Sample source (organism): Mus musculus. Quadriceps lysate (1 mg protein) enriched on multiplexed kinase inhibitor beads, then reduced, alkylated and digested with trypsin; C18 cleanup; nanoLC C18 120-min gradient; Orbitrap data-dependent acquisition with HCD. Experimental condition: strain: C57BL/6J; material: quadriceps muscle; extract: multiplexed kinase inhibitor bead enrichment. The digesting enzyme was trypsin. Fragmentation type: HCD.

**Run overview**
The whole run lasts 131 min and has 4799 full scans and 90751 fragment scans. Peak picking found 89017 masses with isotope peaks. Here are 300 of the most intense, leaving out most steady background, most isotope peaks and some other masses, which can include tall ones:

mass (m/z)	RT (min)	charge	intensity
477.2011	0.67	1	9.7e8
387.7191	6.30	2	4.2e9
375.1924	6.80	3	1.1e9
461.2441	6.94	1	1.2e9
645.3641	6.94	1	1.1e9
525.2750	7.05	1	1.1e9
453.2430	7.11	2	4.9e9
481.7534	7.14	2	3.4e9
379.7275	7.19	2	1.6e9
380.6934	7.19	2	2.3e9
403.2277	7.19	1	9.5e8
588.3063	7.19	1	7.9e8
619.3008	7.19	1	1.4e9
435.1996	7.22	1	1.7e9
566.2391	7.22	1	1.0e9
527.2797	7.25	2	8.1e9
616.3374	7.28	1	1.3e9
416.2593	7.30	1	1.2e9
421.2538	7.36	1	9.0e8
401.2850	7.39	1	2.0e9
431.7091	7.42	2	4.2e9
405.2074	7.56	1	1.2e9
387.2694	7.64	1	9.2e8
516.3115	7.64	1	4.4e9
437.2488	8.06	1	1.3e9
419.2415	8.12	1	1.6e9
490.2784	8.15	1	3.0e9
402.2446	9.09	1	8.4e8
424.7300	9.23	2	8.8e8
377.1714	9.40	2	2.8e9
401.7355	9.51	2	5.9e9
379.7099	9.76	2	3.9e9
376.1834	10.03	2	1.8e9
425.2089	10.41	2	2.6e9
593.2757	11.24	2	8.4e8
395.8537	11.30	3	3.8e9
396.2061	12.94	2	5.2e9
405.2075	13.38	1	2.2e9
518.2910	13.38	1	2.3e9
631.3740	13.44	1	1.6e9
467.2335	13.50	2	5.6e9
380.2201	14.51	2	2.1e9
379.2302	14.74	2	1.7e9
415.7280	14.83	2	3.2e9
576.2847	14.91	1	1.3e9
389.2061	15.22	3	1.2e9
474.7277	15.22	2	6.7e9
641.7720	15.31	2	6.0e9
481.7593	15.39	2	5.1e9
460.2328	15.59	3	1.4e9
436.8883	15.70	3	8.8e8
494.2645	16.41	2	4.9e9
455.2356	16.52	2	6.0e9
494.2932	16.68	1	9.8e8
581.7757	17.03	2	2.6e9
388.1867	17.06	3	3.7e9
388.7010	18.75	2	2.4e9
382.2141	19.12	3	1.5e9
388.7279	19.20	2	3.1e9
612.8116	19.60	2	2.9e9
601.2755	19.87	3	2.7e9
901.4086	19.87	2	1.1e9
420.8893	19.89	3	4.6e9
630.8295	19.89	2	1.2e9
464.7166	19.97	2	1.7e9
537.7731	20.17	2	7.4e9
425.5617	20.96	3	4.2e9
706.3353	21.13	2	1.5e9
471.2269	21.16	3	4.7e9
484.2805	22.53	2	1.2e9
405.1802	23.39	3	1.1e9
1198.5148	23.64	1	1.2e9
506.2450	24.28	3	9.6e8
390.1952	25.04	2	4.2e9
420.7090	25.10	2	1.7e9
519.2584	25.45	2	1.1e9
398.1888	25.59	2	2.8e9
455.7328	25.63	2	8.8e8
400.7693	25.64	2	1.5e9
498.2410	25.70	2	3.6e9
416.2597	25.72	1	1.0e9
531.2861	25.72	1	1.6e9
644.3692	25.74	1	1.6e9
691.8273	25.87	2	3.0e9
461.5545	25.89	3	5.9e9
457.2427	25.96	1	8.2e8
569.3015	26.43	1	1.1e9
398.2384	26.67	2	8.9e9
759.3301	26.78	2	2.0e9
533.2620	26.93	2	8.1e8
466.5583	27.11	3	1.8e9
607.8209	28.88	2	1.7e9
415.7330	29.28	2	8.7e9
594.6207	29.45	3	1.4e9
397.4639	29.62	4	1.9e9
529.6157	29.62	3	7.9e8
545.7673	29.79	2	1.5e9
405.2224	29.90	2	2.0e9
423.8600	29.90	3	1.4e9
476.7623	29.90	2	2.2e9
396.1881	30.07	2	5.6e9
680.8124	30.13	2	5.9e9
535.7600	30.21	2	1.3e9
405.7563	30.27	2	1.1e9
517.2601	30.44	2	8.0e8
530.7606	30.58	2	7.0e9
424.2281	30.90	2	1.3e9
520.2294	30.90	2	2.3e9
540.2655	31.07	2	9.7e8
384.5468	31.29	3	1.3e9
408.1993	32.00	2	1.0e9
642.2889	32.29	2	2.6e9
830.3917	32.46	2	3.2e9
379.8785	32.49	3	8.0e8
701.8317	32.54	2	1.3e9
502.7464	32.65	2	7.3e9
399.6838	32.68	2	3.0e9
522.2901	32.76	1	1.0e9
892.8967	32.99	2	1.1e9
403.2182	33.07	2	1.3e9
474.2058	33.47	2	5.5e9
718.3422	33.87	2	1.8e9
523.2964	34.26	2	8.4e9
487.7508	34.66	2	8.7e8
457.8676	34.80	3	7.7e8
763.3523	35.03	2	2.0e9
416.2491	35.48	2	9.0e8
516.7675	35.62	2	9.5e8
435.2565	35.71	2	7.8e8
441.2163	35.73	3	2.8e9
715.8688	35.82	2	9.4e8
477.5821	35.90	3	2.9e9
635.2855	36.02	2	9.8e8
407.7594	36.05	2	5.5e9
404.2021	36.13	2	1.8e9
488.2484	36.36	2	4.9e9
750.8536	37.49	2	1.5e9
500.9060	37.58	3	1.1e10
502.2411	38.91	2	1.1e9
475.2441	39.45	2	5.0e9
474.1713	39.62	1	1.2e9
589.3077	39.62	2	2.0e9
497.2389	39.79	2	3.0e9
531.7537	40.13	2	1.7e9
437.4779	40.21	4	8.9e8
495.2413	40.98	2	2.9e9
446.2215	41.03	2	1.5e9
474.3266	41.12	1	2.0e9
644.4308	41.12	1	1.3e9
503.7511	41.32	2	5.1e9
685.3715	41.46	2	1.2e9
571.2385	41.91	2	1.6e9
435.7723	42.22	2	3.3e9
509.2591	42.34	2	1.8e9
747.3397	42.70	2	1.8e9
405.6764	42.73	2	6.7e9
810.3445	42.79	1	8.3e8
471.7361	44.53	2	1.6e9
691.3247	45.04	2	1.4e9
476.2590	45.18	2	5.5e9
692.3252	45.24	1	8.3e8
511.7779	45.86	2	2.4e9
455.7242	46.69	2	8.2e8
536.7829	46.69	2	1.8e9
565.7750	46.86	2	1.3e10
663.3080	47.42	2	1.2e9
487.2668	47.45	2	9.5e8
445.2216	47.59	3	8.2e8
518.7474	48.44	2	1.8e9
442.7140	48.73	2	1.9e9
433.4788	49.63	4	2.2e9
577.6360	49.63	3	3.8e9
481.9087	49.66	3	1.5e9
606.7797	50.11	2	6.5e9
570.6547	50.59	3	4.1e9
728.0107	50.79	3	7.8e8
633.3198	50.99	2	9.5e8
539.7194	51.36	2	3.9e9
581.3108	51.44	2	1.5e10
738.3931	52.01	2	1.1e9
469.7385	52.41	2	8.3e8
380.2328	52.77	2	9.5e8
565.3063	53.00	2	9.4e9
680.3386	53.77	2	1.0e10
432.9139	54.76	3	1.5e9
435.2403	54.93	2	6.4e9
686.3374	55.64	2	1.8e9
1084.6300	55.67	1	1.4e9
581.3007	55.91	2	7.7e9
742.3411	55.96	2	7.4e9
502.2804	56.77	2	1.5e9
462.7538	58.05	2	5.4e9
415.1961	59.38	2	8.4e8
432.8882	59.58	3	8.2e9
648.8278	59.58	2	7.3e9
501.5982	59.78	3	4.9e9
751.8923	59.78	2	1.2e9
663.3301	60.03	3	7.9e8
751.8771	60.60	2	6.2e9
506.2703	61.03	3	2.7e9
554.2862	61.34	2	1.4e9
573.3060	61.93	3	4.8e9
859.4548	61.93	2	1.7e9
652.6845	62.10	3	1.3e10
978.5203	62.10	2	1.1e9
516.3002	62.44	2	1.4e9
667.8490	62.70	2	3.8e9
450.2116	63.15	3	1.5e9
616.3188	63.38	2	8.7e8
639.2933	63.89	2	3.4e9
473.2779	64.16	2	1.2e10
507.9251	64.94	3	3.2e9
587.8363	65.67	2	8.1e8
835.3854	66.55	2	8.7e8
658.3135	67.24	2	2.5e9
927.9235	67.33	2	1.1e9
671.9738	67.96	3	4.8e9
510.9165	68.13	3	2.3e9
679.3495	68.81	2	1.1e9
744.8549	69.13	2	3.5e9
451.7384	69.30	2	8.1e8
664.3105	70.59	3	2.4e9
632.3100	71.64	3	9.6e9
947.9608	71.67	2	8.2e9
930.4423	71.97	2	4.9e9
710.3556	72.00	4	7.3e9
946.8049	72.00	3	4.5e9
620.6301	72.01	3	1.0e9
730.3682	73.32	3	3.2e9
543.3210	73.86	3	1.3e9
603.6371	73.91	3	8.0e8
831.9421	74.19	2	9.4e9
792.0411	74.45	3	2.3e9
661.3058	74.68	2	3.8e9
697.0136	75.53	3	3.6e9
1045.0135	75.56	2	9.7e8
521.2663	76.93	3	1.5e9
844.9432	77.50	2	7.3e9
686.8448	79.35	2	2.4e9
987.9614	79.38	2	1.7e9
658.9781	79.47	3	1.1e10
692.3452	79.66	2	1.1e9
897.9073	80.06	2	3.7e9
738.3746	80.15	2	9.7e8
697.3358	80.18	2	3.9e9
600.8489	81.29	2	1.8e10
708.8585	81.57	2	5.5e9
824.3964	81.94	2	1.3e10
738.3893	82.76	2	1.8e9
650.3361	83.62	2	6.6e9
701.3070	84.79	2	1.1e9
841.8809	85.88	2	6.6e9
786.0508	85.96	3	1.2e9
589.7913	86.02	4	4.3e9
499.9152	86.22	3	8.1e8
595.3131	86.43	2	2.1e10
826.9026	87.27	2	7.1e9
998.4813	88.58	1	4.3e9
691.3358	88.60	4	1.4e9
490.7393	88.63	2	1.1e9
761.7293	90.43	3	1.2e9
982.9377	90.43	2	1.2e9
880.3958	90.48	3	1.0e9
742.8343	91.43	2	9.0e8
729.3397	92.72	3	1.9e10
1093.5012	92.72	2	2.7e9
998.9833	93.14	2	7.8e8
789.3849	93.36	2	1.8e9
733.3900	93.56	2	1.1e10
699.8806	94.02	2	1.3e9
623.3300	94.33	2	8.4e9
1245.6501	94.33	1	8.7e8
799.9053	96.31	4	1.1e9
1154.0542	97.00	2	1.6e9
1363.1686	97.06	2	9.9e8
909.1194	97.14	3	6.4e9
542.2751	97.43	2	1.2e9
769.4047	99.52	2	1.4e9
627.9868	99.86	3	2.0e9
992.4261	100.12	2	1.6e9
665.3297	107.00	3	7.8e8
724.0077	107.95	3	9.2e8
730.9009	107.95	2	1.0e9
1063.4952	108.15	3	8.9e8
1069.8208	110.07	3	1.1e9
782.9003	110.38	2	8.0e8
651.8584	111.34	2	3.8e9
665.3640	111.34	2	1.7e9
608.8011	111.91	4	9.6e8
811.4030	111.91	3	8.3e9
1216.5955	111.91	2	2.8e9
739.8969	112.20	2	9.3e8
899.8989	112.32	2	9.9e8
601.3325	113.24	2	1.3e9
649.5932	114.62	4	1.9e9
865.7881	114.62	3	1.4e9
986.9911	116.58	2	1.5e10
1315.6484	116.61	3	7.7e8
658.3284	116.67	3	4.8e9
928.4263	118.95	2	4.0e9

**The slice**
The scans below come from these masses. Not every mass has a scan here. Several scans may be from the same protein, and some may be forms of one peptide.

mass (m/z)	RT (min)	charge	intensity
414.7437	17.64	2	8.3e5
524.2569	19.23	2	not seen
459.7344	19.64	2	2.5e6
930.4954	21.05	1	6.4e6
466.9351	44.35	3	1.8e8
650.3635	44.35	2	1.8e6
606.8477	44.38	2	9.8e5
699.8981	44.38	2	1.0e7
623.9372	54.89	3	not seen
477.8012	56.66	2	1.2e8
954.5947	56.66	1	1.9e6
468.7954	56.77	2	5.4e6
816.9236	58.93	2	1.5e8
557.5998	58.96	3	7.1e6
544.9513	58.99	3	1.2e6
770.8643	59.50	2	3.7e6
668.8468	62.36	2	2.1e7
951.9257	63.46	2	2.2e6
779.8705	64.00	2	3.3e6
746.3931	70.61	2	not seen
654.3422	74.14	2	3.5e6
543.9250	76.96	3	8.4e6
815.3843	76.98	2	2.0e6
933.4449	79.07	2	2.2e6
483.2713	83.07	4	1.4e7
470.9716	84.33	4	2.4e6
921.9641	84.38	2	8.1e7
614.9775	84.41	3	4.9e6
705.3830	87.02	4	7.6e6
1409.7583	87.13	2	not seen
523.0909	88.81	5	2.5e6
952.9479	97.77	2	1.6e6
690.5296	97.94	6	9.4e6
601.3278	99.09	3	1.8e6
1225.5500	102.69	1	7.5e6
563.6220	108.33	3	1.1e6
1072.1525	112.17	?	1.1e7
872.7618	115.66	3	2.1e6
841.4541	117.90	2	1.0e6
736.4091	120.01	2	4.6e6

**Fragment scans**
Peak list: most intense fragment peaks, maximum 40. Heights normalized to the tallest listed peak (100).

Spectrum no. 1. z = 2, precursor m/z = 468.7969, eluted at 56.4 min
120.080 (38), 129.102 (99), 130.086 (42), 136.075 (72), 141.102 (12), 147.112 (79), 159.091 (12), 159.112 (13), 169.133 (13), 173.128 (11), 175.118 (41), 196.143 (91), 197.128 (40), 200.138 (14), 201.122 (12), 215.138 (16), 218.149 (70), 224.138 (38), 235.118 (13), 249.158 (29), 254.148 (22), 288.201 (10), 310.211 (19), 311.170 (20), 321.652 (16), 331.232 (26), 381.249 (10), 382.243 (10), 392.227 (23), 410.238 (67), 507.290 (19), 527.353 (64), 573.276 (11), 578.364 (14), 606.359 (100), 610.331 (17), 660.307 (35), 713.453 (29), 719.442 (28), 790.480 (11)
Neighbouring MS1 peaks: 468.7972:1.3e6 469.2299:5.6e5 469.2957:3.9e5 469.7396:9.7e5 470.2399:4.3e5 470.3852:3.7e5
What each peak is: none
Putative IDs: unknown

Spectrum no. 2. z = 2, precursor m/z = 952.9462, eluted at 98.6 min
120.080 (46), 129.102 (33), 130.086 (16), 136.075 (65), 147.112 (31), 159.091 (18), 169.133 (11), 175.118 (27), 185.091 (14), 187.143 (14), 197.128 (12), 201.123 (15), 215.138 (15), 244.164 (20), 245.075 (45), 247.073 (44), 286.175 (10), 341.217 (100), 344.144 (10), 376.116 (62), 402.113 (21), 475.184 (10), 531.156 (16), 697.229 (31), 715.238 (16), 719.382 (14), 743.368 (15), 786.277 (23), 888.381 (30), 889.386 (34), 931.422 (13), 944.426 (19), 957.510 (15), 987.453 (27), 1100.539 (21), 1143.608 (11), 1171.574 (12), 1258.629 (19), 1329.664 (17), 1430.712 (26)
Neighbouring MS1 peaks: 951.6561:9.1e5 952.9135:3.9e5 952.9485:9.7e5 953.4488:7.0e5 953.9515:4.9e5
What each peak is: 147.112 y1 | 244.164 y2 | 341.217 y3 | 743.368 y6 | 1143.608 y10 | 1258.629 y11 | 1329.664 y12 | 1430.712 y13 | 247.073 b2 | 376.116 b3 | 475.184 b4 | 129.102 y1-H2O | 130.086 y1-NH3 | 944.426 p-NH3++ | 187.143 internal TL-CO | 197.128 internal TL-H2O | 201.123 internal VT | 215.138 internal TL | 245.075 internal DE | 344.144 internal DEV | 159.091 immonium W
Putative IDs: {"MDEVTADSVTLSWEPPK": "confident, 99%"}
Source protein: Titin (Ttn, A2ASS6)

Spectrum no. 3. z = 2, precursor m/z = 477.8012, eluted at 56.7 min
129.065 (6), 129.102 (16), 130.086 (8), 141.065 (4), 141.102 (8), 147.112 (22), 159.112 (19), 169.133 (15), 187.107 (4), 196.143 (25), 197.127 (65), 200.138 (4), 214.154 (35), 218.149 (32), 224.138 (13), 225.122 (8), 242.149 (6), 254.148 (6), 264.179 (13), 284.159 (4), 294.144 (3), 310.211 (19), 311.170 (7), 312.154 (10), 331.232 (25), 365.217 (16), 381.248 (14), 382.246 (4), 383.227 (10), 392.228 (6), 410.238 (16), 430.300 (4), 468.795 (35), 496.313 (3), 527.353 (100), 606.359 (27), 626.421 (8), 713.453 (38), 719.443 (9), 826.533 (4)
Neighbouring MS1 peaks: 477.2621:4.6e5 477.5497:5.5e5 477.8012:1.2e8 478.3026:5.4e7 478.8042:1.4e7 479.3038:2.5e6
What each peak is: 147.112 y1 | 218.149 y2 | 331.232 y3 | 430.300 y4 | 527.353 y5 | 264.179 y5++ | 626.421 y6 | 713.453 y7 | 826.533 y8 | 242.149 b2 | 129.102 y1-H2O | 130.086 y1-NH3 | 200.138 y2-H2O | 224.138 b2-H2O | 225.122 b2-NH3 | 311.170 b3-H2O | 312.154 b3-NH3 | 410.238 b4-H2O | 606.359 b6-H2O | 719.443 b7-H2O | 214.154 a2 | 468.795 p-H2O++ | 159.112 internal SV-CO | 169.133 internal VP-CO | 187.107 internal SV | 197.127 internal VP | 284.159 internal SVP | 310.211 internal PVI | 381.248 internal PVIA | 383.227 internal SVPV
Putative IDs: {"QLSVPVIAK": "confident, 99%"}
Source protein: Titin (Ttn, A2ASS6)

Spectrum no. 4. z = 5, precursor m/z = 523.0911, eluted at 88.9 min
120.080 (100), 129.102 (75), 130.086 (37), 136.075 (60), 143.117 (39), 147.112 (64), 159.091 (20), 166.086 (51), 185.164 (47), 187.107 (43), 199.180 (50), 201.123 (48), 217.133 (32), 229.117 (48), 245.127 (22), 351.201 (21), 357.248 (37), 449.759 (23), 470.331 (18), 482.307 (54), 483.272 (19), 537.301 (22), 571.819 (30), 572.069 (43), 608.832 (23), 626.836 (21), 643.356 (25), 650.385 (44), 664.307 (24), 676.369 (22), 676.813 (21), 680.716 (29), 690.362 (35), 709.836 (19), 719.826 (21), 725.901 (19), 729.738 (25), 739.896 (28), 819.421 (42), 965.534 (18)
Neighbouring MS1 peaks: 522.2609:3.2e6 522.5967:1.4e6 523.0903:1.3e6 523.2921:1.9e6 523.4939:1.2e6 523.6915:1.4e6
What each peak is: 147.112 y1 | 357.248 y3 | 470.331 y4 | 965.534 y8 | 483.272 y8++ | 626.836 y10++ | 676.369 y11++ | 680.716 y18+++ | 729.738 y19+++ | 229.117 b2 | 449.759 b8++ | 129.102 y1-H2O | 130.086 y1-NH3 | 201.123 a2 | 120.080 immonium F | 159.091 immonium W
Putative IDs: {"IDVPFIGRPPPAVTWHKDDIPLK": "probable, 90%"}
Source protein: Titin (Ttn, A2ASS6)

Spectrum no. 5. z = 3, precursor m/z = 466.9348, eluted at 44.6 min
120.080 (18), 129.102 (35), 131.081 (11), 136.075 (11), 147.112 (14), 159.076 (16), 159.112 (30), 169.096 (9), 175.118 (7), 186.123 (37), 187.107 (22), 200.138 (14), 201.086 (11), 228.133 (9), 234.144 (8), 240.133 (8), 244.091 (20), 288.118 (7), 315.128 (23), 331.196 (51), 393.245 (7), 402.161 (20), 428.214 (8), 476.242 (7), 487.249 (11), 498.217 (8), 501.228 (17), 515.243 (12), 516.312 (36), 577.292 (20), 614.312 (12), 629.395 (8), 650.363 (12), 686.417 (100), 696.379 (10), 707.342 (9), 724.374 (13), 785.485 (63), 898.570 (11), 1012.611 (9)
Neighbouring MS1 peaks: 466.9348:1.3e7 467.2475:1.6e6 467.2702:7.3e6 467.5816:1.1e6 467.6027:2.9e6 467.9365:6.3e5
What each peak is: 147.112 y1 | 234.144 y2 | 331.196 y3 | 516.312 y5 | 629.395 y6 | 686.417 y7 | 785.485 y8 | 393.245 y8++ | 898.570 y9 | 1012.611 y10 | 650.363 y13++ | 187.107 b2 | 501.228 b5 | 614.312 b6 | 129.102 y1-H2O | 169.096 b2-H2O | 240.133 b3-H2O | 159.112 a2 | 131.081 internal SA-CO | 159.076 internal SA | 186.123 internal GK | 200.138 internal NI-CO | 201.086 internal AE | 228.133 internal NI | 244.091 internal EN | 288.118 internal SAE | 315.128 internal AEN | 402.161 internal SAEN | 428.214 internal AENI
Putative IDs: {"VSAENIVGIGKPSK": "confident, 99%"}
Source protein: Titin (Ttn, A2ASS6)

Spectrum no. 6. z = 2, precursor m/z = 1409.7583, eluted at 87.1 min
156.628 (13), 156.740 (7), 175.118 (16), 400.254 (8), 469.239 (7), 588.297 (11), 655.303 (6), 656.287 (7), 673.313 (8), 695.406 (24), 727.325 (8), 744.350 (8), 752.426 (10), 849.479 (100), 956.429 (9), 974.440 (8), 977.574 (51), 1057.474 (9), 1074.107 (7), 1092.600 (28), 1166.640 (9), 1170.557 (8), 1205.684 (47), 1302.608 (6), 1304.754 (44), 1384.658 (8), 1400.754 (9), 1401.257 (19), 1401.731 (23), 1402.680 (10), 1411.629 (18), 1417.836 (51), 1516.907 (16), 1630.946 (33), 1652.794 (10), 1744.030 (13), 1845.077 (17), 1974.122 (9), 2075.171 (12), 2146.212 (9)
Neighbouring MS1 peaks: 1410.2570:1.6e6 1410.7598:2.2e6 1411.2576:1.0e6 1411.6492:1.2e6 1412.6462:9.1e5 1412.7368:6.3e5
What each peak is: 400.254 y4 | 695.406 y7 | 752.426 y8 | 849.479 y9 | 977.574 y10 | 1092.600 y11 | 1205.684 y12 | 1304.754 y13 | 1417.836 y14 | 1516.907 y15 | 1630.946 y16 | 1744.030 y17 | 1845.077 y18 | 1974.122 y19 | 2075.171 y20 | 2146.212 y21 | 1166.640 y23++ | 673.313 b7 | 744.350 b8 | 974.440 b10 | 1302.608 b13 | 469.239 b5-H2O | 655.303 b7-H2O | 656.287 b7-NH3 | 727.325 b8-NH3 | 956.429 b10-H2O | 1057.474 b11-H2O | 1170.557 b12-H2O | 1384.658 b14-NH3 | 1400.754 p-H2O++ | 1401.257 p-NH3++
Putative IDs: {"LTNSAGEATETLNVIVLDKPGPPTGPVK": "confident, 99%"}
Source protein: Titin (Ttn, A2ASS6)

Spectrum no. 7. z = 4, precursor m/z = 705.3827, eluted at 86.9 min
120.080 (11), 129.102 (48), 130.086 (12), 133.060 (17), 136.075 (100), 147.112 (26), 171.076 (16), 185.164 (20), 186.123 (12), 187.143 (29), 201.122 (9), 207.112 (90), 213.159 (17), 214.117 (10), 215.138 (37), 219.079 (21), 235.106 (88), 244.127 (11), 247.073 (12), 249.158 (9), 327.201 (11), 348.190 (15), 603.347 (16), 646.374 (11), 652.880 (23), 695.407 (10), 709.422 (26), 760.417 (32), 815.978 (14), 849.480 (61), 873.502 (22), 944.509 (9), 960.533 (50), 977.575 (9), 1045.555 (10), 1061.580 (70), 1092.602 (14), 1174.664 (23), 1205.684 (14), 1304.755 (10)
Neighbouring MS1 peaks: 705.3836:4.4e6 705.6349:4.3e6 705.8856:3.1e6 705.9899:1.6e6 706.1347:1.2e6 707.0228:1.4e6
Same neutral mass as scan 6, in a different charge state and at about the same time. The peaks in common include scan 6's y7, y9, y10, y11, y12 and y13.
What each peak is: 147.112 y1 | 695.407 y7 | 849.480 y9 | 977.575 y10 | 1092.602 y11 | 1205.684 y12 | 603.347 y12++ | 1304.755 y13 | 652.880 y13++ | 709.422 y14++ | 815.978 y16++ | 215.138 b2 | 129.102 y1-H2O | 130.086 y1-NH3 | 187.143 a2 | 327.201 internal LNV
Putative IDs: {"LTNSAGEATETLNVIVLDKPGPPTGPVK": "probable, 90%"}
Source protein: Titin (Ttn, A2ASS6)

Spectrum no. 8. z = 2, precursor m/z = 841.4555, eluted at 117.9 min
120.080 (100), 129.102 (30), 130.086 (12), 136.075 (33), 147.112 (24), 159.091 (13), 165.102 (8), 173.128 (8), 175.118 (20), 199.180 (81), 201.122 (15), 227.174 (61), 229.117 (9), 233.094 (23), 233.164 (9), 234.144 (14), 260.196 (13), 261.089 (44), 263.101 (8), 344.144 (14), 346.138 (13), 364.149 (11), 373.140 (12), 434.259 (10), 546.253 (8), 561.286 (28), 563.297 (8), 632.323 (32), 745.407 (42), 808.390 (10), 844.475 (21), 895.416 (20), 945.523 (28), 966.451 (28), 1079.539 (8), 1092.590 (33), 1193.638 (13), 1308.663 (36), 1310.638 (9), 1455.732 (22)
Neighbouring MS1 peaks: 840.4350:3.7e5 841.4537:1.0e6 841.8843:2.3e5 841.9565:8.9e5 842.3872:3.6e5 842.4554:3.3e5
What each peak is: 147.112 y1 | 260.196 y2 | 561.286 y5 | 632.323 y6 | 745.407 y7 | 844.475 y8 | 945.523 y9 | 1092.590 y10 | 1193.638 y11 | 1308.663 y12 | 1455.732 y13 | 227.174 b2 | 129.102 y1-H2O | 130.086 y1-NH3 | 199.180 a2 | 173.128 internal TV-CO | 201.122 internal TV | 229.117 internal DL | 263.101 internal FN[Deamidated] | 346.138 internal FN[Deamidated]T-H2O | 364.149 internal FN[Deamidated]T | 120.080 immonium F
Putative IDs: {"LLFN[Deamidated]TFTVLAGEDLK": "confident, 99%"}
Source protein: Titin (Ttn, A2ASS6)

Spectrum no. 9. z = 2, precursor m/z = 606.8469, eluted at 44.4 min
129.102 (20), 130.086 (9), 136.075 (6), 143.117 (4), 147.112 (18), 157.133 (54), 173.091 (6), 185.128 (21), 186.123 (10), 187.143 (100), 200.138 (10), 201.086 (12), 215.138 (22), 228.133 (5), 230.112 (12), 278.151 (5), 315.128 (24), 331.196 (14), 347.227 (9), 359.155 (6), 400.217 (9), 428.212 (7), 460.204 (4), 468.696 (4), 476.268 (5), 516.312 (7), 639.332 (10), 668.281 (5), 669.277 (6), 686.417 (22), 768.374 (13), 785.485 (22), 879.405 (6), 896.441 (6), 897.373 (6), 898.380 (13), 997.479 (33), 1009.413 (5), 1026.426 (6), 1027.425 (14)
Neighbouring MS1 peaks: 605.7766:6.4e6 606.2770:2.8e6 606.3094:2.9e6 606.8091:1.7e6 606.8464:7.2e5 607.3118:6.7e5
Relative to scan 5, this peptide measures about 186.10 Da lighter. The two peak together, so the shorter may have broken off the longer in the ion source. Recurring here: that scan's y1, y3, y5, y7 and y8. Moved by the same mass: scan 5's b5 to 315.128 (b3 here), b6 to 428.212 (b4 here).
What each peak is: 147.112 y1 | 331.196 y3 | 516.312 y5 | 686.417 y7 | 785.485 y8 | 201.086 b2 | 315.128 b3 | 428.212 b4 | 129.102 y1-H2O | 130.086 y1-NH3 | 173.091 a2 | 400.217 a4 | 228.133 internal GIG
Putative IDs: {"AENIVGIGKPSK": "confident, 99%"}
Source protein: Titin (Ttn, A2ASS6)

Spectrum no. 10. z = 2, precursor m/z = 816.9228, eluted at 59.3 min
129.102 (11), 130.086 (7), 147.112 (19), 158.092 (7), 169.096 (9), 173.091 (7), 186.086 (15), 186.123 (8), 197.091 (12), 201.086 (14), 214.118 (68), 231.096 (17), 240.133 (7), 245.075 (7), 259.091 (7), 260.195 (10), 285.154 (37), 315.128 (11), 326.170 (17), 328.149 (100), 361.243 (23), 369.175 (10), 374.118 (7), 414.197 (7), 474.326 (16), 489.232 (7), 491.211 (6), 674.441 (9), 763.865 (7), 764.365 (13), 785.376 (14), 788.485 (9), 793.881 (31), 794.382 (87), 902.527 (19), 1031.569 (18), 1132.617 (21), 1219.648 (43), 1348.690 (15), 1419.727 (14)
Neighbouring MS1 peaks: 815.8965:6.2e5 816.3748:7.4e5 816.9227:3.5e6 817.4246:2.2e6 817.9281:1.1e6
What each peak is: 147.112 y1 | 260.195 y2 | 361.243 y3 | 474.326 y4 | 674.441 y6 | 788.485 y7 | 902.527 y8 | 1031.569 y9 | 1132.617 y10 | 1219.648 y11 | 1348.690 y12 | 1419.727 y13 | 214.118 b2 | 285.154 b3 | 414.197 b4 | 129.102 y1-H2O | 130.086 y1-NH3 | 197.091 b2-NH3 | 186.123 a2 | 158.092 internal NA-CO | 173.091 internal AE-CO | 186.086 internal NA | 201.086 internal AE | 231.096 internal TE | 315.128 internal NAE
Putative IDs: {"VNAESTENNSLLTIK": "confident, 99%"}
Source protein: Titin (Ttn, A2ASS6)

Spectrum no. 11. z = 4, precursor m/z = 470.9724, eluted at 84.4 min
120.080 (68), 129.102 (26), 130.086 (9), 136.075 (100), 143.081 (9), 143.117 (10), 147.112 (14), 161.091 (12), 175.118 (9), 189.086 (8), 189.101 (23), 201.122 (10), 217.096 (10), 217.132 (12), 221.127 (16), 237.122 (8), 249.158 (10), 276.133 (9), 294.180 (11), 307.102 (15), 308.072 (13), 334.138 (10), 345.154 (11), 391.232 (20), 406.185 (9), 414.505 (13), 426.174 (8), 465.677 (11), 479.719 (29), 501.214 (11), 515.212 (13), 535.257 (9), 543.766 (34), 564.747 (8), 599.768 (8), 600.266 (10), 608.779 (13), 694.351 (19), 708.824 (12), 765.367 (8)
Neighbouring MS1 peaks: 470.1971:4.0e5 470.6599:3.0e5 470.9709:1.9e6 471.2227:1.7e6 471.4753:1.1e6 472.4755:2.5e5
What each peak is: 147.112 y1 | 294.180 y2 | 391.232 y3 | 708.824 y12++ | 765.367 y13++ | 189.086 b2 | 129.102 y1-H2O | 130.086 y1-NH3 | 599.768 y10-NH3++ | 334.138 b3-H2O | 161.091 a2 | 120.080 immonium F | 136.075 immonium Y | 600.266 y10-NH3++ iso1
Putative IDs: {"STYLNSEPVVAQYPFK + a calcium ion in place of two protons (+37.947 Da) (site open)": "possible, 40%"}
Source protein: Titin (Ttn, A2ASS6), if the peptide is right

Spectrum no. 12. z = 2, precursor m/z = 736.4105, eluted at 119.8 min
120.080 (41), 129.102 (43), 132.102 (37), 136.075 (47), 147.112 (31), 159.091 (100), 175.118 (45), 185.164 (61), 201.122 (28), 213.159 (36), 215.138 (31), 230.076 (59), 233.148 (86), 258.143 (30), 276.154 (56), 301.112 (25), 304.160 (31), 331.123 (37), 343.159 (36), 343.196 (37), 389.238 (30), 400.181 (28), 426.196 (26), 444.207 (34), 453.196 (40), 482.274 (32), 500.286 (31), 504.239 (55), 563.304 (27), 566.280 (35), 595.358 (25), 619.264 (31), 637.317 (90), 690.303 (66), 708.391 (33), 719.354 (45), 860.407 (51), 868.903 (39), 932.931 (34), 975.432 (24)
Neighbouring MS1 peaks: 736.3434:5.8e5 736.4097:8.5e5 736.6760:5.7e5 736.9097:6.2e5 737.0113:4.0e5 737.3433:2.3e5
What each peak is: 132.102 y1 | 233.148 y2 | 213.159 b2 | 500.286 b4 | 215.138 y2-H2O | 343.196 y3-H2O | 482.274 b4-H2O | 595.358 b5-H2O | 185.164 a2 | 301.112 internal DAN | 400.181 internal VDAN | 159.091 immonium W
Putative IDs: {"LVWTLVDANVQTL": "probable, 85%"}
Source protein: Titin (Ttn, A2ASS6)

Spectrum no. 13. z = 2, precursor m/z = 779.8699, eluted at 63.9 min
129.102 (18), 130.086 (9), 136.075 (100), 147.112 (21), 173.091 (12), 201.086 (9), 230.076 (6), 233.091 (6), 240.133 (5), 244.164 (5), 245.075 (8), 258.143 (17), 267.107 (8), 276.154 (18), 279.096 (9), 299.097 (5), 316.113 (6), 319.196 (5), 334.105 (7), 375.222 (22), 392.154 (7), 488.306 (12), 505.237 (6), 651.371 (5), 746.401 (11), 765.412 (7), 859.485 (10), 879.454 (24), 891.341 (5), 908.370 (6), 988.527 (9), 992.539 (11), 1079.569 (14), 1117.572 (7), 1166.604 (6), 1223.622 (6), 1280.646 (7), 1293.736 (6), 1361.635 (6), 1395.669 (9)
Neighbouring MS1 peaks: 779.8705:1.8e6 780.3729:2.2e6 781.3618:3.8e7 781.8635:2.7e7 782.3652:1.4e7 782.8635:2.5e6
What each peak is: 147.112 y1 | 276.154 y2 | 375.222 y3 | 488.306 y4 | 651.371 y5 | 765.412 y6 | 879.454 y7 | 992.539 y8 | 1079.569 y9 | 1166.604 y10 | 1223.622 y11 | 1280.646 y12 | 1395.669 y13 | 279.096 b2 | 908.370 b9 | 129.102 y1-H2O | 130.086 y1-NH3 | 258.143 y2-H2O | 891.341 b9-NH3 | 230.076 internal DGG | 392.154 internal NNY | 505.237 internal INNY | 136.075 immonium Y
Putative IDs: {"YDGGSSINNYIVEK": "confident, 99%"}
Source protein: Titin (Ttn, A2ASS6)

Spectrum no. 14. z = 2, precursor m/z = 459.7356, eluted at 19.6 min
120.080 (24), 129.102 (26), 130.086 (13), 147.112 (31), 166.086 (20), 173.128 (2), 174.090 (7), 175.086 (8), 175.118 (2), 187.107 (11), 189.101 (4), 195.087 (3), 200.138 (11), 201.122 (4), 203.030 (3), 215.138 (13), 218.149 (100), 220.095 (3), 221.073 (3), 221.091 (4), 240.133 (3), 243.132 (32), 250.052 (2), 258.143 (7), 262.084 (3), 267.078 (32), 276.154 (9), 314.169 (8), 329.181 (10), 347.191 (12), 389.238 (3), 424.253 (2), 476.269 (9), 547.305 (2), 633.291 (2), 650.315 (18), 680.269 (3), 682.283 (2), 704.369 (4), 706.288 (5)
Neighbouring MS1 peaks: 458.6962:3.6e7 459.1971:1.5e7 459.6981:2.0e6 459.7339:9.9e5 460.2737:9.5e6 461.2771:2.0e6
What each peak is: 147.112 y1 | 704.369 y6 | 129.102 y1-H2O | 130.086 y1-NH3 | 187.107 a2
Putative IDs: {"DVGHYTVK": "possible, 45%"}
Source protein: Titin (Ttn, A2ASS6), if the peptide is right

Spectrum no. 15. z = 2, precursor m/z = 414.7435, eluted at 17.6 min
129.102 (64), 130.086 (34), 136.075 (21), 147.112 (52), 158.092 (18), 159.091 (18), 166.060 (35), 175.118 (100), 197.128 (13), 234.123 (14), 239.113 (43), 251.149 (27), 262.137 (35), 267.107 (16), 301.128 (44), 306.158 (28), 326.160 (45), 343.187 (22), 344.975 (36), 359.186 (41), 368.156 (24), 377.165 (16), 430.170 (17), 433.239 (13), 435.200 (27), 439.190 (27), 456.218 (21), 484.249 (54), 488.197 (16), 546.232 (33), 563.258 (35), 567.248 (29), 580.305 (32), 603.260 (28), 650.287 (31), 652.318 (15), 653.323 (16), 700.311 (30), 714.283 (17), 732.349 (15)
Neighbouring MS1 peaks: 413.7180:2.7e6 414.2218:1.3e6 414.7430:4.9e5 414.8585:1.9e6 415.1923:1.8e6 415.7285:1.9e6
What each peak is: none
Putative IDs: no reliable match

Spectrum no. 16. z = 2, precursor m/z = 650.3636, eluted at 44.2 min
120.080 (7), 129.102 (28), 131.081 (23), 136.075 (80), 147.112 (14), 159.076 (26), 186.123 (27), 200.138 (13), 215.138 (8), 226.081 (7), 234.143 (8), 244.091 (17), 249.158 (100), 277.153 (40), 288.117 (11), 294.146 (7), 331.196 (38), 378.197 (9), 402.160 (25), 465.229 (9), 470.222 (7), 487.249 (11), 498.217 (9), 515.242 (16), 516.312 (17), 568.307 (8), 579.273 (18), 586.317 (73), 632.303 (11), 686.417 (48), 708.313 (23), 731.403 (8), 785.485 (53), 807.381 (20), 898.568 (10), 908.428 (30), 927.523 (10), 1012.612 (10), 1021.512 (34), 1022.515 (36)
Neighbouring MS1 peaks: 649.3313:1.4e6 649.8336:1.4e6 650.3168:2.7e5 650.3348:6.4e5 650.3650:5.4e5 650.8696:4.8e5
Compared with scan 9, this peptide measures about 87.03 Da heavier. The two peak together, so the shorter may have broken off the longer in the ion source. Shared peaks include scan 9's y1, y3, y5, y7 and y8. Shifted by that mass: scan 9's b2 to 288.117 (b3 here), b3 to 402.160 (b4 here), b4 to 515.242 (b5 here).
What each peak is: 147.112 y1 | 234.143 y2 | 331.196 y3 | 516.312 y5 | 686.417 y7 | 785.485 y8 | 898.568 y9 | 1012.612 y10 | 159.076 b2 | 288.117 b3 | 402.160 b4 | 515.242 b5 | 129.102 y1-H2O | 498.217 b5-NH3 | 568.307 b12-H2O++ | 131.081 a2 | 487.249 a5
Putative IDs: {"SAENIVGIGKPSK": "confident, 99%"}
Source protein: Titin (Ttn, A2ASS6)

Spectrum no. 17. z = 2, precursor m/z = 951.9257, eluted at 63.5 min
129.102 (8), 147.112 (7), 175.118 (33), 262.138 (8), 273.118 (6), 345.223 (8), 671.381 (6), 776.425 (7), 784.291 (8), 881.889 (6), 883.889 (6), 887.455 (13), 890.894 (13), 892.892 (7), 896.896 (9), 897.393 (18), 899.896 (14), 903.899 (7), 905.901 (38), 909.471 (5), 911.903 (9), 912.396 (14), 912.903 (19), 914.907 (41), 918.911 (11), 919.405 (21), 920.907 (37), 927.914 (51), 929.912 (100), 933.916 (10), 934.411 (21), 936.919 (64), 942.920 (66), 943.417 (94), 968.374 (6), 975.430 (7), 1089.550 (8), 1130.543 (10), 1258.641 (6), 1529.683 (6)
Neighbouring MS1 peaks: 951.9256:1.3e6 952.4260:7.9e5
What each peak is: 175.118 y1 | 776.425 y8 | 1089.550 y11 | 671.381 y7-H2O | 887.455 y9-H2O | 942.920 p-H2O++ | 943.417 p-NH3++
Putative IDs: {"NAAGVFSEPSESTGAITAR, carrying a calcium ion in place of two protons (+37.947 Da) at an undetermined site": "unlikely, 25%"}
Source protein: Titin (Ttn, A2ASS6), if the peptide is right

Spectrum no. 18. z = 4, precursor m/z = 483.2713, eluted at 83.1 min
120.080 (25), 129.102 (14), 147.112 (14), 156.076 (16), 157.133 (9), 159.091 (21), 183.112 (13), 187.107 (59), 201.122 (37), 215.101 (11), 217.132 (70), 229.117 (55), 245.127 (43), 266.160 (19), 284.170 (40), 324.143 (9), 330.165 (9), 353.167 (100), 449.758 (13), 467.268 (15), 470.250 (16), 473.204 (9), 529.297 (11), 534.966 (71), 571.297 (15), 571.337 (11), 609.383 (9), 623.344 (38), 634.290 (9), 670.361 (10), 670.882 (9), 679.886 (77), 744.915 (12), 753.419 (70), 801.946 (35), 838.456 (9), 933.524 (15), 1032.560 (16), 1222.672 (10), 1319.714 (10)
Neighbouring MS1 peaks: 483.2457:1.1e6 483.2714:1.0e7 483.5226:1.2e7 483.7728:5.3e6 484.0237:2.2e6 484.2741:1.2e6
Compared with scan 4, this peptide measures about 681.36 Da lighter. Recurring here: scan 4's b2, b8++ and y1. Shifted by that mass: that scan's y8 to 284.170 (y2 here).
What each peak is: 147.112 y1 | 284.170 y2 | 470.250 y3 | 571.297 y4 | 670.361 y5 | 838.456 y7 | 1032.560 y9 | 623.344 y11++ | 679.886 y12++ | 753.419 y13++ | 801.946 y14++ | 534.966 y14+++ | 229.117 b2 | 449.758 b8++ | 129.102 y1-H2O | 266.160 y2-H2O | 670.882 y12-H2O++ | 201.122 a2 | 187.107 internal DV-CO | 215.101 internal DV | 217.132 internal PF-CO | 245.127 internal PF | 324.143 internal WH | 571.337 internal PFIGR | 120.080 immonium F | 159.091 immonium W
Putative IDs: {"IDVPFIGRPPPAVTWHK": "confident, 99%"}
Source protein: Titin (Ttn, A2ASS6)

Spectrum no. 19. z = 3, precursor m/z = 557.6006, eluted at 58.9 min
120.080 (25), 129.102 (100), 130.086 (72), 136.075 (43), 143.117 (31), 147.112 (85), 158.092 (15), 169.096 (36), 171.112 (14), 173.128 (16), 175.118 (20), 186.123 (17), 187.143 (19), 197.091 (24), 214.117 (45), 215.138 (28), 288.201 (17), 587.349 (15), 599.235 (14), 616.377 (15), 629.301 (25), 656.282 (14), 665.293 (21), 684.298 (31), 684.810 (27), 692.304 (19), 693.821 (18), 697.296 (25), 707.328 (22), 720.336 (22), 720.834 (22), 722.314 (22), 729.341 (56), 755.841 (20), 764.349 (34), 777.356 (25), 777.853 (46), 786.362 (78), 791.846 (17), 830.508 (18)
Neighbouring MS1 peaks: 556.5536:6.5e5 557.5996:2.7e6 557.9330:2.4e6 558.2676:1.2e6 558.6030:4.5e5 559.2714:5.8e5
What each peak is: 147.112 y1 | 629.301 y11++ | 693.821 y12++ | 729.341 y13++ | 786.362 y14++ | 214.117 b2 | 129.102 y1-H2O | 130.086 y1-NH3 | 720.336 y13-H2O++ | 720.834 y13-NH3++ | 777.356 y14-H2O++ | 777.853 y14-NH3++ | 197.091 b2-NH3 | 186.123 a2 | 187.143 internal LT-CO | 215.138 internal LT
Putative IDs: {"VNAESTENNSLLTIK plus a calcium ion in place of two protons (+37.947 Da), site not determined": "possible, 40%"}
Source protein: Titin (Ttn, A2ASS6), if the peptide is right

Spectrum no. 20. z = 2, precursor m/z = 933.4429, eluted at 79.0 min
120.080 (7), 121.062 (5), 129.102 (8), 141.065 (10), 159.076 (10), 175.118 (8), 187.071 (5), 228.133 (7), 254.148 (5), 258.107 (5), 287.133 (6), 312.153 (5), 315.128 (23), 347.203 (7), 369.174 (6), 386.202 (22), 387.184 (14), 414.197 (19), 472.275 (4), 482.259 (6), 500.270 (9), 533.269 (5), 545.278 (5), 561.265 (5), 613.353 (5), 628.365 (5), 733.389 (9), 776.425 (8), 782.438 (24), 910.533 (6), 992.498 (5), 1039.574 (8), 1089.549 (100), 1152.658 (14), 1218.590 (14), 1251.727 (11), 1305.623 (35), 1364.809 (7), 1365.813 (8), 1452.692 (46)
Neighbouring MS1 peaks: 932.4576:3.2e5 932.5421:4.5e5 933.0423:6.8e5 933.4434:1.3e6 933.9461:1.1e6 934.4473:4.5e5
What each peak is: 175.118 y1 | 347.203 y3 | 776.425 y8 | 992.498 y10 | 1089.549 y11 | 545.278 y11++ | 1218.590 y12 | 1305.623 y13 | 1452.692 y14 | 187.071 b2 | 258.107 b3 | 315.128 b4 | 414.197 b5 | 561.265 b6 | 159.076 a2 | 287.133 a4 | 386.202 a5 | 533.269 a6 | 228.133 internal AGV | 120.080 immonium F
Putative IDs: {"N[Deamidated]AAGVFSEPSESTGAITAR": "confident, 98%"}
Source protein: Titin (Ttn, A2ASS6)

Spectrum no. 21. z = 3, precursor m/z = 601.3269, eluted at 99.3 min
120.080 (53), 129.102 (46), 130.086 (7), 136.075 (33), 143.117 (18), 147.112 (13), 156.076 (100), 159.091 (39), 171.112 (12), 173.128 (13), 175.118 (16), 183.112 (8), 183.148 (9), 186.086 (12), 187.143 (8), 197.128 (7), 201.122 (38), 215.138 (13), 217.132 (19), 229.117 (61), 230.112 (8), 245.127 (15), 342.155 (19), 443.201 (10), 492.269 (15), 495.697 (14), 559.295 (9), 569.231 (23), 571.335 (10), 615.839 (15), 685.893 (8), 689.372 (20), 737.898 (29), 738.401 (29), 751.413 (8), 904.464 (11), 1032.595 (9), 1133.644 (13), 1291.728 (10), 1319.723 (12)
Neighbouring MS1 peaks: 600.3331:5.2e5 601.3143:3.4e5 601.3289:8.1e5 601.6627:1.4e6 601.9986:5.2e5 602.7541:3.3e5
Relative to scan 18, this peptide measures about 128.10 Da lighter. Shared peaks include scan 18's b2. Moved by the same mass, divided by the ion's charge: scan 18's y2 to 156.076 (y1 here), y3 to 342.155 (y2 here), y4 to 443.201 (y3 here), y9 to 904.464 (y8 here), y11++ to 559.295 (y10++ here).
What each peak is: 156.076 y1 | 342.155 y2 | 443.201 y3 | 904.464 y8 | 559.295 y10++ | 615.839 y11++ | 689.372 y12++ | 737.898 y13++ | 492.269 y13+++ | 229.117 b2 | 201.122 a2 | 143.117 internal IG-CO | 171.112 internal IG | 197.128 internal VP | 217.132 internal PF-CO | 245.127 internal PF | 571.335 internal PFIGR | 120.080 immonium F | 159.091 immonium W | 738.401 y13++ iso1
Putative IDs: {"IDVPFIGRPPPAVTWH": "confident, 99%"}
Source protein: Titin (Ttn, A2ASS6)

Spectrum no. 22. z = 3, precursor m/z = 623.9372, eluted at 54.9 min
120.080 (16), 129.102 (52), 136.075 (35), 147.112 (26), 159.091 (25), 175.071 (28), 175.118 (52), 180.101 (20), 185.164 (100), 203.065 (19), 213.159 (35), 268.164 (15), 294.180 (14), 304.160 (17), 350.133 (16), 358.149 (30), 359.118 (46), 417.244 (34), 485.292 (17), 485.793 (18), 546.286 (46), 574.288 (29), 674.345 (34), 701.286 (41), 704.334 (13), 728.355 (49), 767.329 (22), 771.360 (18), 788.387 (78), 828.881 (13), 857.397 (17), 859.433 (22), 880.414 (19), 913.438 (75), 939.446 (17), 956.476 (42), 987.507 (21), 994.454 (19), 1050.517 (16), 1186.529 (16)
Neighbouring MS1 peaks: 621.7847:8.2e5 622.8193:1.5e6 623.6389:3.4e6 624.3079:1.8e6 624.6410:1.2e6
What each peak is: 147.112 y1 | 728.355 y8 | 857.397 y9 | 994.454 y10 | 704.334 y13++ | 203.065 b2 | 129.102 y1-H2O | 175.071 a2 | 159.091 immonium W
Putative IDs: {"DSMEVQWHEPVSD[Dehydrated]GGSK": "unlikely, 20%", "DSMEVQWHEPVS[Dehydrated]DGGSK": "unlikely, 10%", "DSMEVQWHEPVSDGGS[Dehydrated]K": "unlikely, 10%"}
Positional isomers that this scan does not fully resolve.
Source protein: Titin (Ttn, A2ASS6), if the peptide is right

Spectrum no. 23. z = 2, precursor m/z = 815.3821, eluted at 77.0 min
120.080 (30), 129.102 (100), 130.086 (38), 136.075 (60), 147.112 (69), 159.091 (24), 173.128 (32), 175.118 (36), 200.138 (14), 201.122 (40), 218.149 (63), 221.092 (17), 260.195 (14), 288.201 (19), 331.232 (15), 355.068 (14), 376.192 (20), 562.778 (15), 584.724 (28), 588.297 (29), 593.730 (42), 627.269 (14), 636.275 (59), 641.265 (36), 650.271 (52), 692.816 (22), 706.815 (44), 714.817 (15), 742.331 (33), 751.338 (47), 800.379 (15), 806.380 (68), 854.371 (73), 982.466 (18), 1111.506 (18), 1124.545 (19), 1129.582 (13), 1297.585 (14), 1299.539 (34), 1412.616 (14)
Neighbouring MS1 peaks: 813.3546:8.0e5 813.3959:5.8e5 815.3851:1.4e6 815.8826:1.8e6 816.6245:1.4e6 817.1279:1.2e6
What each peak is: 147.112 y1 | 218.149 y2 | 331.232 y3 | 1124.545 y10 | 562.778 y10++ | 221.092 b2 | 1299.539 b12 | 1412.616 b13 | 129.102 y1-H2O | 130.086 y1-NH3 | 200.138 y2-H2O | 201.122 y2-NH3 | 806.380 p-H2O++ | 136.075 immonium Y
Putative IDs: {"YGVGEPLESESLIAK, carrying a calcium ion in place of two protons (+37.947 Da) at an undetermined site": "possible, 40%"}
Source protein: Titin (Ttn, A2ASS6), if the peptide is right

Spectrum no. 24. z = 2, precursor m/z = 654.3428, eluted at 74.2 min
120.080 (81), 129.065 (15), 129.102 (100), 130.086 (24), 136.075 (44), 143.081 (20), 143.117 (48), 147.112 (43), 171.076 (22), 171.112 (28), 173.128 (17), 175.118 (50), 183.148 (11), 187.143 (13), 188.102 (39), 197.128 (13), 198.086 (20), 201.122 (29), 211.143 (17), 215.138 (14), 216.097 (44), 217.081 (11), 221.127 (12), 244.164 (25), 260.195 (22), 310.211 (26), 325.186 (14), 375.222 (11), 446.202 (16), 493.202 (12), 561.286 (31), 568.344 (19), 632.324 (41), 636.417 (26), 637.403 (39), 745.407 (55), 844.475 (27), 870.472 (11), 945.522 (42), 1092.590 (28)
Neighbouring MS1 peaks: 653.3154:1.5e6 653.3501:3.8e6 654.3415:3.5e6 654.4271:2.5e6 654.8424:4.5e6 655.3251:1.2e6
Relative to scan 8, this peptide measures about 374.23 Da lighter. Shared peaks include that scan's y1, y2, y5, y6, y7, y8, y9 and y10.
What each peak is: 147.112 y1 | 260.195 y2 | 375.222 y3 | 561.286 y5 | 632.324 y6 | 745.407 y7 | 844.475 y8 | 945.522 y9 | 1092.590 y10 | 216.097 b2 | 129.102 y1-H2O | 130.086 y1-NH3 | 198.086 b2-H2O | 446.202 b4-H2O | 188.102 a2 | 129.065 internal AG | 173.128 internal TV-CO | 201.122 internal TV | 120.080 immonium F
Putative IDs: {"NTFTVLAGEDLK": "confident, 99%"}
Source protein: Titin (Ttn, A2ASS6)

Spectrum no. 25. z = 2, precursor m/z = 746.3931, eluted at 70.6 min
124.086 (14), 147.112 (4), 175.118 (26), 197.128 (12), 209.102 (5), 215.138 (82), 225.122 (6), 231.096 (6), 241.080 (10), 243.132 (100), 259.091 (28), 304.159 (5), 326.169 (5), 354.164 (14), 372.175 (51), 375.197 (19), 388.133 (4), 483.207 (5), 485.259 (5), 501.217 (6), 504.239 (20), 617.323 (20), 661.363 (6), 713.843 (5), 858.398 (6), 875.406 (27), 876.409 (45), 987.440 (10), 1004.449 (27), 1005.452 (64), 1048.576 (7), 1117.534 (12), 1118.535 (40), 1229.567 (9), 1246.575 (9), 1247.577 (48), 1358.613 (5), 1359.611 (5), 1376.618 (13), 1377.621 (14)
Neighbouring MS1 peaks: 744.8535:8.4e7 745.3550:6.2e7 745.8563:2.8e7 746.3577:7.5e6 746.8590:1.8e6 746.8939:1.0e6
What each peak is: 175.118 y1 | 304.159 y2 | 375.197 y3 | 504.239 y4 | 875.406 y7
Putative IDs: {"RLHIPELEEAER": "unlikely, 35%", "LNSEPVVAQYPFK": "unlikely, 25%"}
The evidence is split between these peptides.

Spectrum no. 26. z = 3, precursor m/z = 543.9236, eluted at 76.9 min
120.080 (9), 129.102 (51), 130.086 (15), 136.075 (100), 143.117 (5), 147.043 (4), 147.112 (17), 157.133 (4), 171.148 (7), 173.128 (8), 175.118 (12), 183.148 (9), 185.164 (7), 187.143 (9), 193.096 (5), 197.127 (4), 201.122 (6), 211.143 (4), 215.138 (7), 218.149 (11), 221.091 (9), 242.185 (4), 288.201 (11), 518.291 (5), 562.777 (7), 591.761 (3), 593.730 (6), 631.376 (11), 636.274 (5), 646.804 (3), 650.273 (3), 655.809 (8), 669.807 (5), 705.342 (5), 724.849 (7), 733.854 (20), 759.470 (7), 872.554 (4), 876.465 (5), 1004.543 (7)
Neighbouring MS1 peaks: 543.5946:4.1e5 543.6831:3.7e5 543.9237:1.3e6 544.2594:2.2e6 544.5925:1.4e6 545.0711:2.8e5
What each peak is: 147.112 y1 | 218.149 y2 | 562.777 y10++ | 655.809 y12++ | 705.342 y13++ | 733.854 y14++ | 221.091 b2 | 129.102 y1-H2O | 130.086 y1-NH3 | 201.122 y2-NH3 | 646.804 y12-H2O++ | 724.849 y14-H2O++ | 193.096 a2 | 183.148 internal PL-CO | 211.143 internal PL | 136.075 immonium Y
Putative IDs: {"YGVGEPLESESLIAK, carrying a calcium ion in place of two protons (+37.947 Da) at an undetermined site": "possible, 40%"}
Source protein: Titin (Ttn, A2ASS6), if the peptide is right

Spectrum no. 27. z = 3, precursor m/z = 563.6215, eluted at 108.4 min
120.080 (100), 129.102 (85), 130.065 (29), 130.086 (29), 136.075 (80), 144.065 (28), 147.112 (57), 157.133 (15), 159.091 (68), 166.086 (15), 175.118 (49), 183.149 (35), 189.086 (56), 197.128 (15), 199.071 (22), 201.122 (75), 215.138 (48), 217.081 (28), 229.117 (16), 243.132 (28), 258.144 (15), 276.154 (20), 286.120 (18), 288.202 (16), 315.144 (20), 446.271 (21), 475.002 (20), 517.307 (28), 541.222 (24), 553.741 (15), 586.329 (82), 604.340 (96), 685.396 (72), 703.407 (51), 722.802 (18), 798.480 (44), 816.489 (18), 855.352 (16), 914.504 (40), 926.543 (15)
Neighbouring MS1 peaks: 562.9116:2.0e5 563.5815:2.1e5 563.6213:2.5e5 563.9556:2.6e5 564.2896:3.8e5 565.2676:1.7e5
What each peak is: none
Putative IDs: unidentified

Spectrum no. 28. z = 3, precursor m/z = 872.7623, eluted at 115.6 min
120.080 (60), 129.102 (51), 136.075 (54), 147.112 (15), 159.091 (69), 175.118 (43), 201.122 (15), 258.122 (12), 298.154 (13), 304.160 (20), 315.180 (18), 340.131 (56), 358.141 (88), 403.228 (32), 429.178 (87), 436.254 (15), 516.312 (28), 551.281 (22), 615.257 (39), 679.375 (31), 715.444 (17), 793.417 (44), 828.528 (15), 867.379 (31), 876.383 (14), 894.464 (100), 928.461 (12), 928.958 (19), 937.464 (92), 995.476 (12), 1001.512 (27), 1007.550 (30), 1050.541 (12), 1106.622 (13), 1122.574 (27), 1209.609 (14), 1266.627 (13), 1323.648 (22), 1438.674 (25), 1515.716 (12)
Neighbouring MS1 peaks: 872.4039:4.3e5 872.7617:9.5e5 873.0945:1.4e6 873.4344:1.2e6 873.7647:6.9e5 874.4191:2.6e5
What each peak is: 175.118 y1 | 304.160 y2 | 403.228 y3 | 516.312 y4 | 679.375 y5 | 793.417 y6 | 894.464 y7 | 1007.550 y8 | 1122.574 y9 | 1209.609 y10 | 1266.627 y11 | 1323.648 y12 | 1438.674 y13 | 1001.512 y18++ | 358.141 b3 | 429.178 b4 | 615.257 b5 | 937.464 b8 | 1050.541 b9 | 928.461 y17-H2O++ | 928.958 y17-NH3++ | 340.131 b3-H2O | 258.122 internal AW | 315.180 internal WK | 436.254 internal PPLQ | 551.281 internal PPLQD | 136.075 immonium Y | 159.091 immonium W
Putative IDs: {"C[Pyro-carbamidomethyl]TLAWKPPLQDGGSDITNYIVER": "likely, 70%"}
Source protein: Titin (Ttn, A2ASS6), if the peptide is right

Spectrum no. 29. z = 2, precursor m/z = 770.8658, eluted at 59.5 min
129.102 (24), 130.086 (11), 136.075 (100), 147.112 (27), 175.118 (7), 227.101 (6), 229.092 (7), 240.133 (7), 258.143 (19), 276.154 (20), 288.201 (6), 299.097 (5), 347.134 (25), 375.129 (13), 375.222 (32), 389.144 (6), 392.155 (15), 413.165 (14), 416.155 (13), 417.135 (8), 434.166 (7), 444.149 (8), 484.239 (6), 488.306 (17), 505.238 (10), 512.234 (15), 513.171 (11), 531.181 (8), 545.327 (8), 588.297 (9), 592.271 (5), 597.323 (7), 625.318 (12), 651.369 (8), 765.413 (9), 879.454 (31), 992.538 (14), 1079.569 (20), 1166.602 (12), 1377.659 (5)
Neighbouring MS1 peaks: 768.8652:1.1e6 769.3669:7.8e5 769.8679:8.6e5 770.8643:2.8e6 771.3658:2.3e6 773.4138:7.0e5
Relative to scan 13, the neutral mass is about 18.01 Da lighter. Shared peaks include that scan's y3, y4, y5, y6, y7, y8, y9 and y10. Shifted by that mass: that scan's y13 to 1377.659.
What each peak is: 147.112 y1 | 276.154 y2 | 375.222 y3 | 488.306 y4 | 651.369 y5 | 765.413 y6 | 879.454 y7 | 992.538 y8 | 1079.569 y9 | 1166.602 y10 | 1377.659 y13 | 375.129 b4 | 129.102 y1-H2O | 130.086 y1-NH3 | 258.143 y2-H2O | 444.149 b5-H2O | 531.181 b6-H2O | 347.134 a4 | 229.092 internal NN | 299.097 internal D[Dehydrated]GGS | 392.155 internal NNY | 505.238 internal INNY | 136.075 immonium Y
Putative IDs: {"YD[Dehydrated]GGSSINNYIVEK": "probable, 85%"}
Source protein: Titin (Ttn, A2ASS6)

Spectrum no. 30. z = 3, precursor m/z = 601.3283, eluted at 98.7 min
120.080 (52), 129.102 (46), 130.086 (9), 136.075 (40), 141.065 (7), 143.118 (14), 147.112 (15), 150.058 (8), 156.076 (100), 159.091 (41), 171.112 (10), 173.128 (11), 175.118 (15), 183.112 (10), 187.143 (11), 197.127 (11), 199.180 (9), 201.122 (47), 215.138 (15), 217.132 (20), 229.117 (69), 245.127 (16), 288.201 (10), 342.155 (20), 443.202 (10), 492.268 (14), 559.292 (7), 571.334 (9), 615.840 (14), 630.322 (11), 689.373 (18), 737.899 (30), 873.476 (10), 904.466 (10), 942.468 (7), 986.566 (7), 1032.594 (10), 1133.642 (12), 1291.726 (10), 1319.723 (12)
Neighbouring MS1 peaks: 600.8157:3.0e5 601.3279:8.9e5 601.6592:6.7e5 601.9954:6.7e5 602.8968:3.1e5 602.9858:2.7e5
Same precursor as scan 21. The peaks in common include that scan's y2, y3, y8, y10++, y11++, y12++, y13++ and y13+++.
What each peak is: 156.076 y1 | 342.155 y2 | 443.202 y3 | 904.466 y8 | 559.292 y10++ | 615.840 y11++ | 689.373 y12++ | 737.899 y13++ | 492.268 y13+++ | 229.117 b2 | 201.122 a2 | 143.118 internal IG-CO | 171.112 internal IG | 197.127 internal VP | 217.132 internal PF-CO | 245.127 internal PF | 571.334 internal PFIGR | 120.080 immonium F | 159.091 immonium W
Putative IDs: {"IDVPFIGRPPPAVTWH": "confident, 99%"}
Source protein: Titin (Ttn, A2ASS6)

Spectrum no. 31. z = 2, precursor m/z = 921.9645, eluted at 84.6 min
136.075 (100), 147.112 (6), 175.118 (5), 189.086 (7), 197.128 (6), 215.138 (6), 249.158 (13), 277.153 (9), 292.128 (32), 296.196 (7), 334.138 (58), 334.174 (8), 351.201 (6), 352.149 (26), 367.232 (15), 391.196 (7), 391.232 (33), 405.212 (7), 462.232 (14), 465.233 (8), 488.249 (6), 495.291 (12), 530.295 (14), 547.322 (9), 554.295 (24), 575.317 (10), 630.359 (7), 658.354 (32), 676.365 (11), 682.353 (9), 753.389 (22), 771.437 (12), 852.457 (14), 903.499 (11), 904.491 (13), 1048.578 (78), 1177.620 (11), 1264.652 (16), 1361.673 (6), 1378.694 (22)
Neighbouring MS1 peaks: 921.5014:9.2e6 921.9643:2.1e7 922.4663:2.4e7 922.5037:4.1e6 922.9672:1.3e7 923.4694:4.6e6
What each peak is: 147.112 y1 | 391.232 y3 | 554.295 y4 | 682.353 y5 | 753.389 y6 | 852.457 y7 | 1048.578 y9 | 1177.620 y10 | 1264.652 y11 | 1378.694 y12 | 189.086 b2 | 352.149 b3 | 465.233 b4 | 277.153 y2-NH3 | 1361.673 y12-NH3 | 334.138 b3-H2O | 197.128 internal PV | 292.128 internal QY | 296.196 internal PVV | 367.232 internal PVVA | 391.196 internal YLN | 462.232 internal VAQY | 495.291 internal PVVAQ | 658.354 internal PVVAQY | 136.075 immonium Y
Putative IDs: {"STYLNSEPVVAQYPFK": "confident, 99%"}
Source protein: Titin (Ttn, A2ASS6)

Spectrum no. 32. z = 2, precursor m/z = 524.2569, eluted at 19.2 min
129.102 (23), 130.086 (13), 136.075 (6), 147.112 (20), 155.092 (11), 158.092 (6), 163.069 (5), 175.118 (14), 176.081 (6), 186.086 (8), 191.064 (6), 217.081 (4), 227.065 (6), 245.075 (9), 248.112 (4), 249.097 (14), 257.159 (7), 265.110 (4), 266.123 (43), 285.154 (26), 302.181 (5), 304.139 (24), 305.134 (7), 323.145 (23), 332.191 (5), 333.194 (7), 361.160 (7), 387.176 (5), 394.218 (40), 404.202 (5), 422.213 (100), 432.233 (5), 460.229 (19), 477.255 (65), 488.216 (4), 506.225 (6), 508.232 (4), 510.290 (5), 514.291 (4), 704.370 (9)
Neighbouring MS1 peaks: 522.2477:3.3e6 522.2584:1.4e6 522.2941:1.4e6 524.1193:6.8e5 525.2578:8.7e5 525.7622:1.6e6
What each peak is: 147.112 y1 | 510.290 y4 | 704.370 y6 | 245.075 b2 | 129.102 y1-H2O | 130.086 y1-NH3 | 227.065 b2-H2O | 217.081 a2 | 136.075 immonium Y
Putative IDs: {"EDVGHYTVK": "probable, 90%"}
Source protein: Titin (Ttn, A2ASS6)

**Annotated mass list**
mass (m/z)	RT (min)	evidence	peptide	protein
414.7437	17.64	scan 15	not assigned	-
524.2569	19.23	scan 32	EDVGHYTVK	Ttn
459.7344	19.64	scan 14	DVGHYTVK (only a guess)	Ttn, if the peptide is right
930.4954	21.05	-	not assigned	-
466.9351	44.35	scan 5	VSAENIVGIGKPSK	Ttn
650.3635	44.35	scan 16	SAENIVGIGKPSK	Ttn
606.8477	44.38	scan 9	AENIVGIGKPSK	Ttn
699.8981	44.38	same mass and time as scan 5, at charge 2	VSAENIVGIGKPSK	Ttn
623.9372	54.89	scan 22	DSMEVQWHEPVSD[Dehydrated]GGSK (only a guess)	Ttn, if the peptide is right
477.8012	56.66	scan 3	QLSVPVIAK	Ttn
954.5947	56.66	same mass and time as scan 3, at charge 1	QLSVPVIAK	Ttn
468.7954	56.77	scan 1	not assigned	-
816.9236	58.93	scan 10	VNAESTENNSLLTIK	Ttn
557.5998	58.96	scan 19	VNAESTENNSLLTIK and a calcium ion in place of two protons (+37.947 Da), position not fixed by the fragments (only a guess)	Ttn, if the peptide is right
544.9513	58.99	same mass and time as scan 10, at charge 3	VNAESTENNSLLTIK	Ttn
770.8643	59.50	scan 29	YD[Dehydrated]GGSSINNYIVEK	Ttn
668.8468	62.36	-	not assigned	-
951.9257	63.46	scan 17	NAAGVFSEPSESTGAITAR plus a calcium ion in place of two protons (+37.947 Da), site not determined (only a guess)	Ttn, if the peptide is right
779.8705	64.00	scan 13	YDGGSSINNYIVEK	Ttn
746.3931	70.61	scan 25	RLHIPELEEAER (only a guess)	-
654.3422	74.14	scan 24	NTFTVLAGEDLK	Ttn
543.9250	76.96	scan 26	YGVGEPLESESLIAK plus a calcium ion in place of two protons (+37.947 Da), site not determined (only a guess)	Ttn, if the peptide is right
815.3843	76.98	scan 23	YGVGEPLESESLIAK + a calcium ion in place of two protons (+37.947 Da) (site open) (only a guess)	Ttn, if the peptide is right
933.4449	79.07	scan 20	N[Deamidated]AAGVFSEPSESTGAITAR	Ttn
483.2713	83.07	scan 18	IDVPFIGRPPPAVTWHK	Ttn
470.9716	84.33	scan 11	STYLNSEPVVAQYPFK and a calcium ion in place of two protons (+37.947 Da), position not fixed by the fragments (only a guess)	Ttn, if the peptide is right
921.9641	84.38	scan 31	STYLNSEPVVAQYPFK	Ttn
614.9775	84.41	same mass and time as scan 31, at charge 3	STYLNSEPVVAQYPFK	Ttn
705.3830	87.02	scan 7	LTNSAGEATETLNVIVLDKPGPPTGPVK	Ttn
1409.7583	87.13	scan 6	LTNSAGEATETLNVIVLDKPGPPTGPVK	Ttn
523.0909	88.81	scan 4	IDVPFIGRPPPAVTWHKDDIPLK	Ttn
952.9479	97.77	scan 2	MDEVTADSVTLSWEPPK	Ttn
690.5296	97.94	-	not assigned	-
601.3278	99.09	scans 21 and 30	IDVPFIGRPPPAVTWH	Ttn
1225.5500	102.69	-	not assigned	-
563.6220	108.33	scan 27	not assigned	-
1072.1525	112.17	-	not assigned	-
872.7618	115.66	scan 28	C[Pyro-carbamidomethyl]TLAWKPPLQDGGSDITNYIVER (uncertain)	Ttn, if the peptide is right
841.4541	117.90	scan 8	LLFN[Deamidated]TFTVLAGEDLK	Ttn
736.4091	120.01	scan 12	LVWTLVDANVQTL	Ttn

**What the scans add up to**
- Scans 2, 3, 4, 5, 6, 7, 8, 9, 10, 12, 13, 16, 18, 20, 21, 24, 29, 30, 31 and 32: 17 peptides of Titin (Ttn, A2ASS6). These scans cover residues 23923-23931, 23941-23978, 23983-23997, 24002-24069, 24113-24128, 24204-24217, 24306-24324 and 24471-24483 of its 35213 residues. Scans 11, 14, 17, 19, 22, 23, 26 and 28 may belong here too.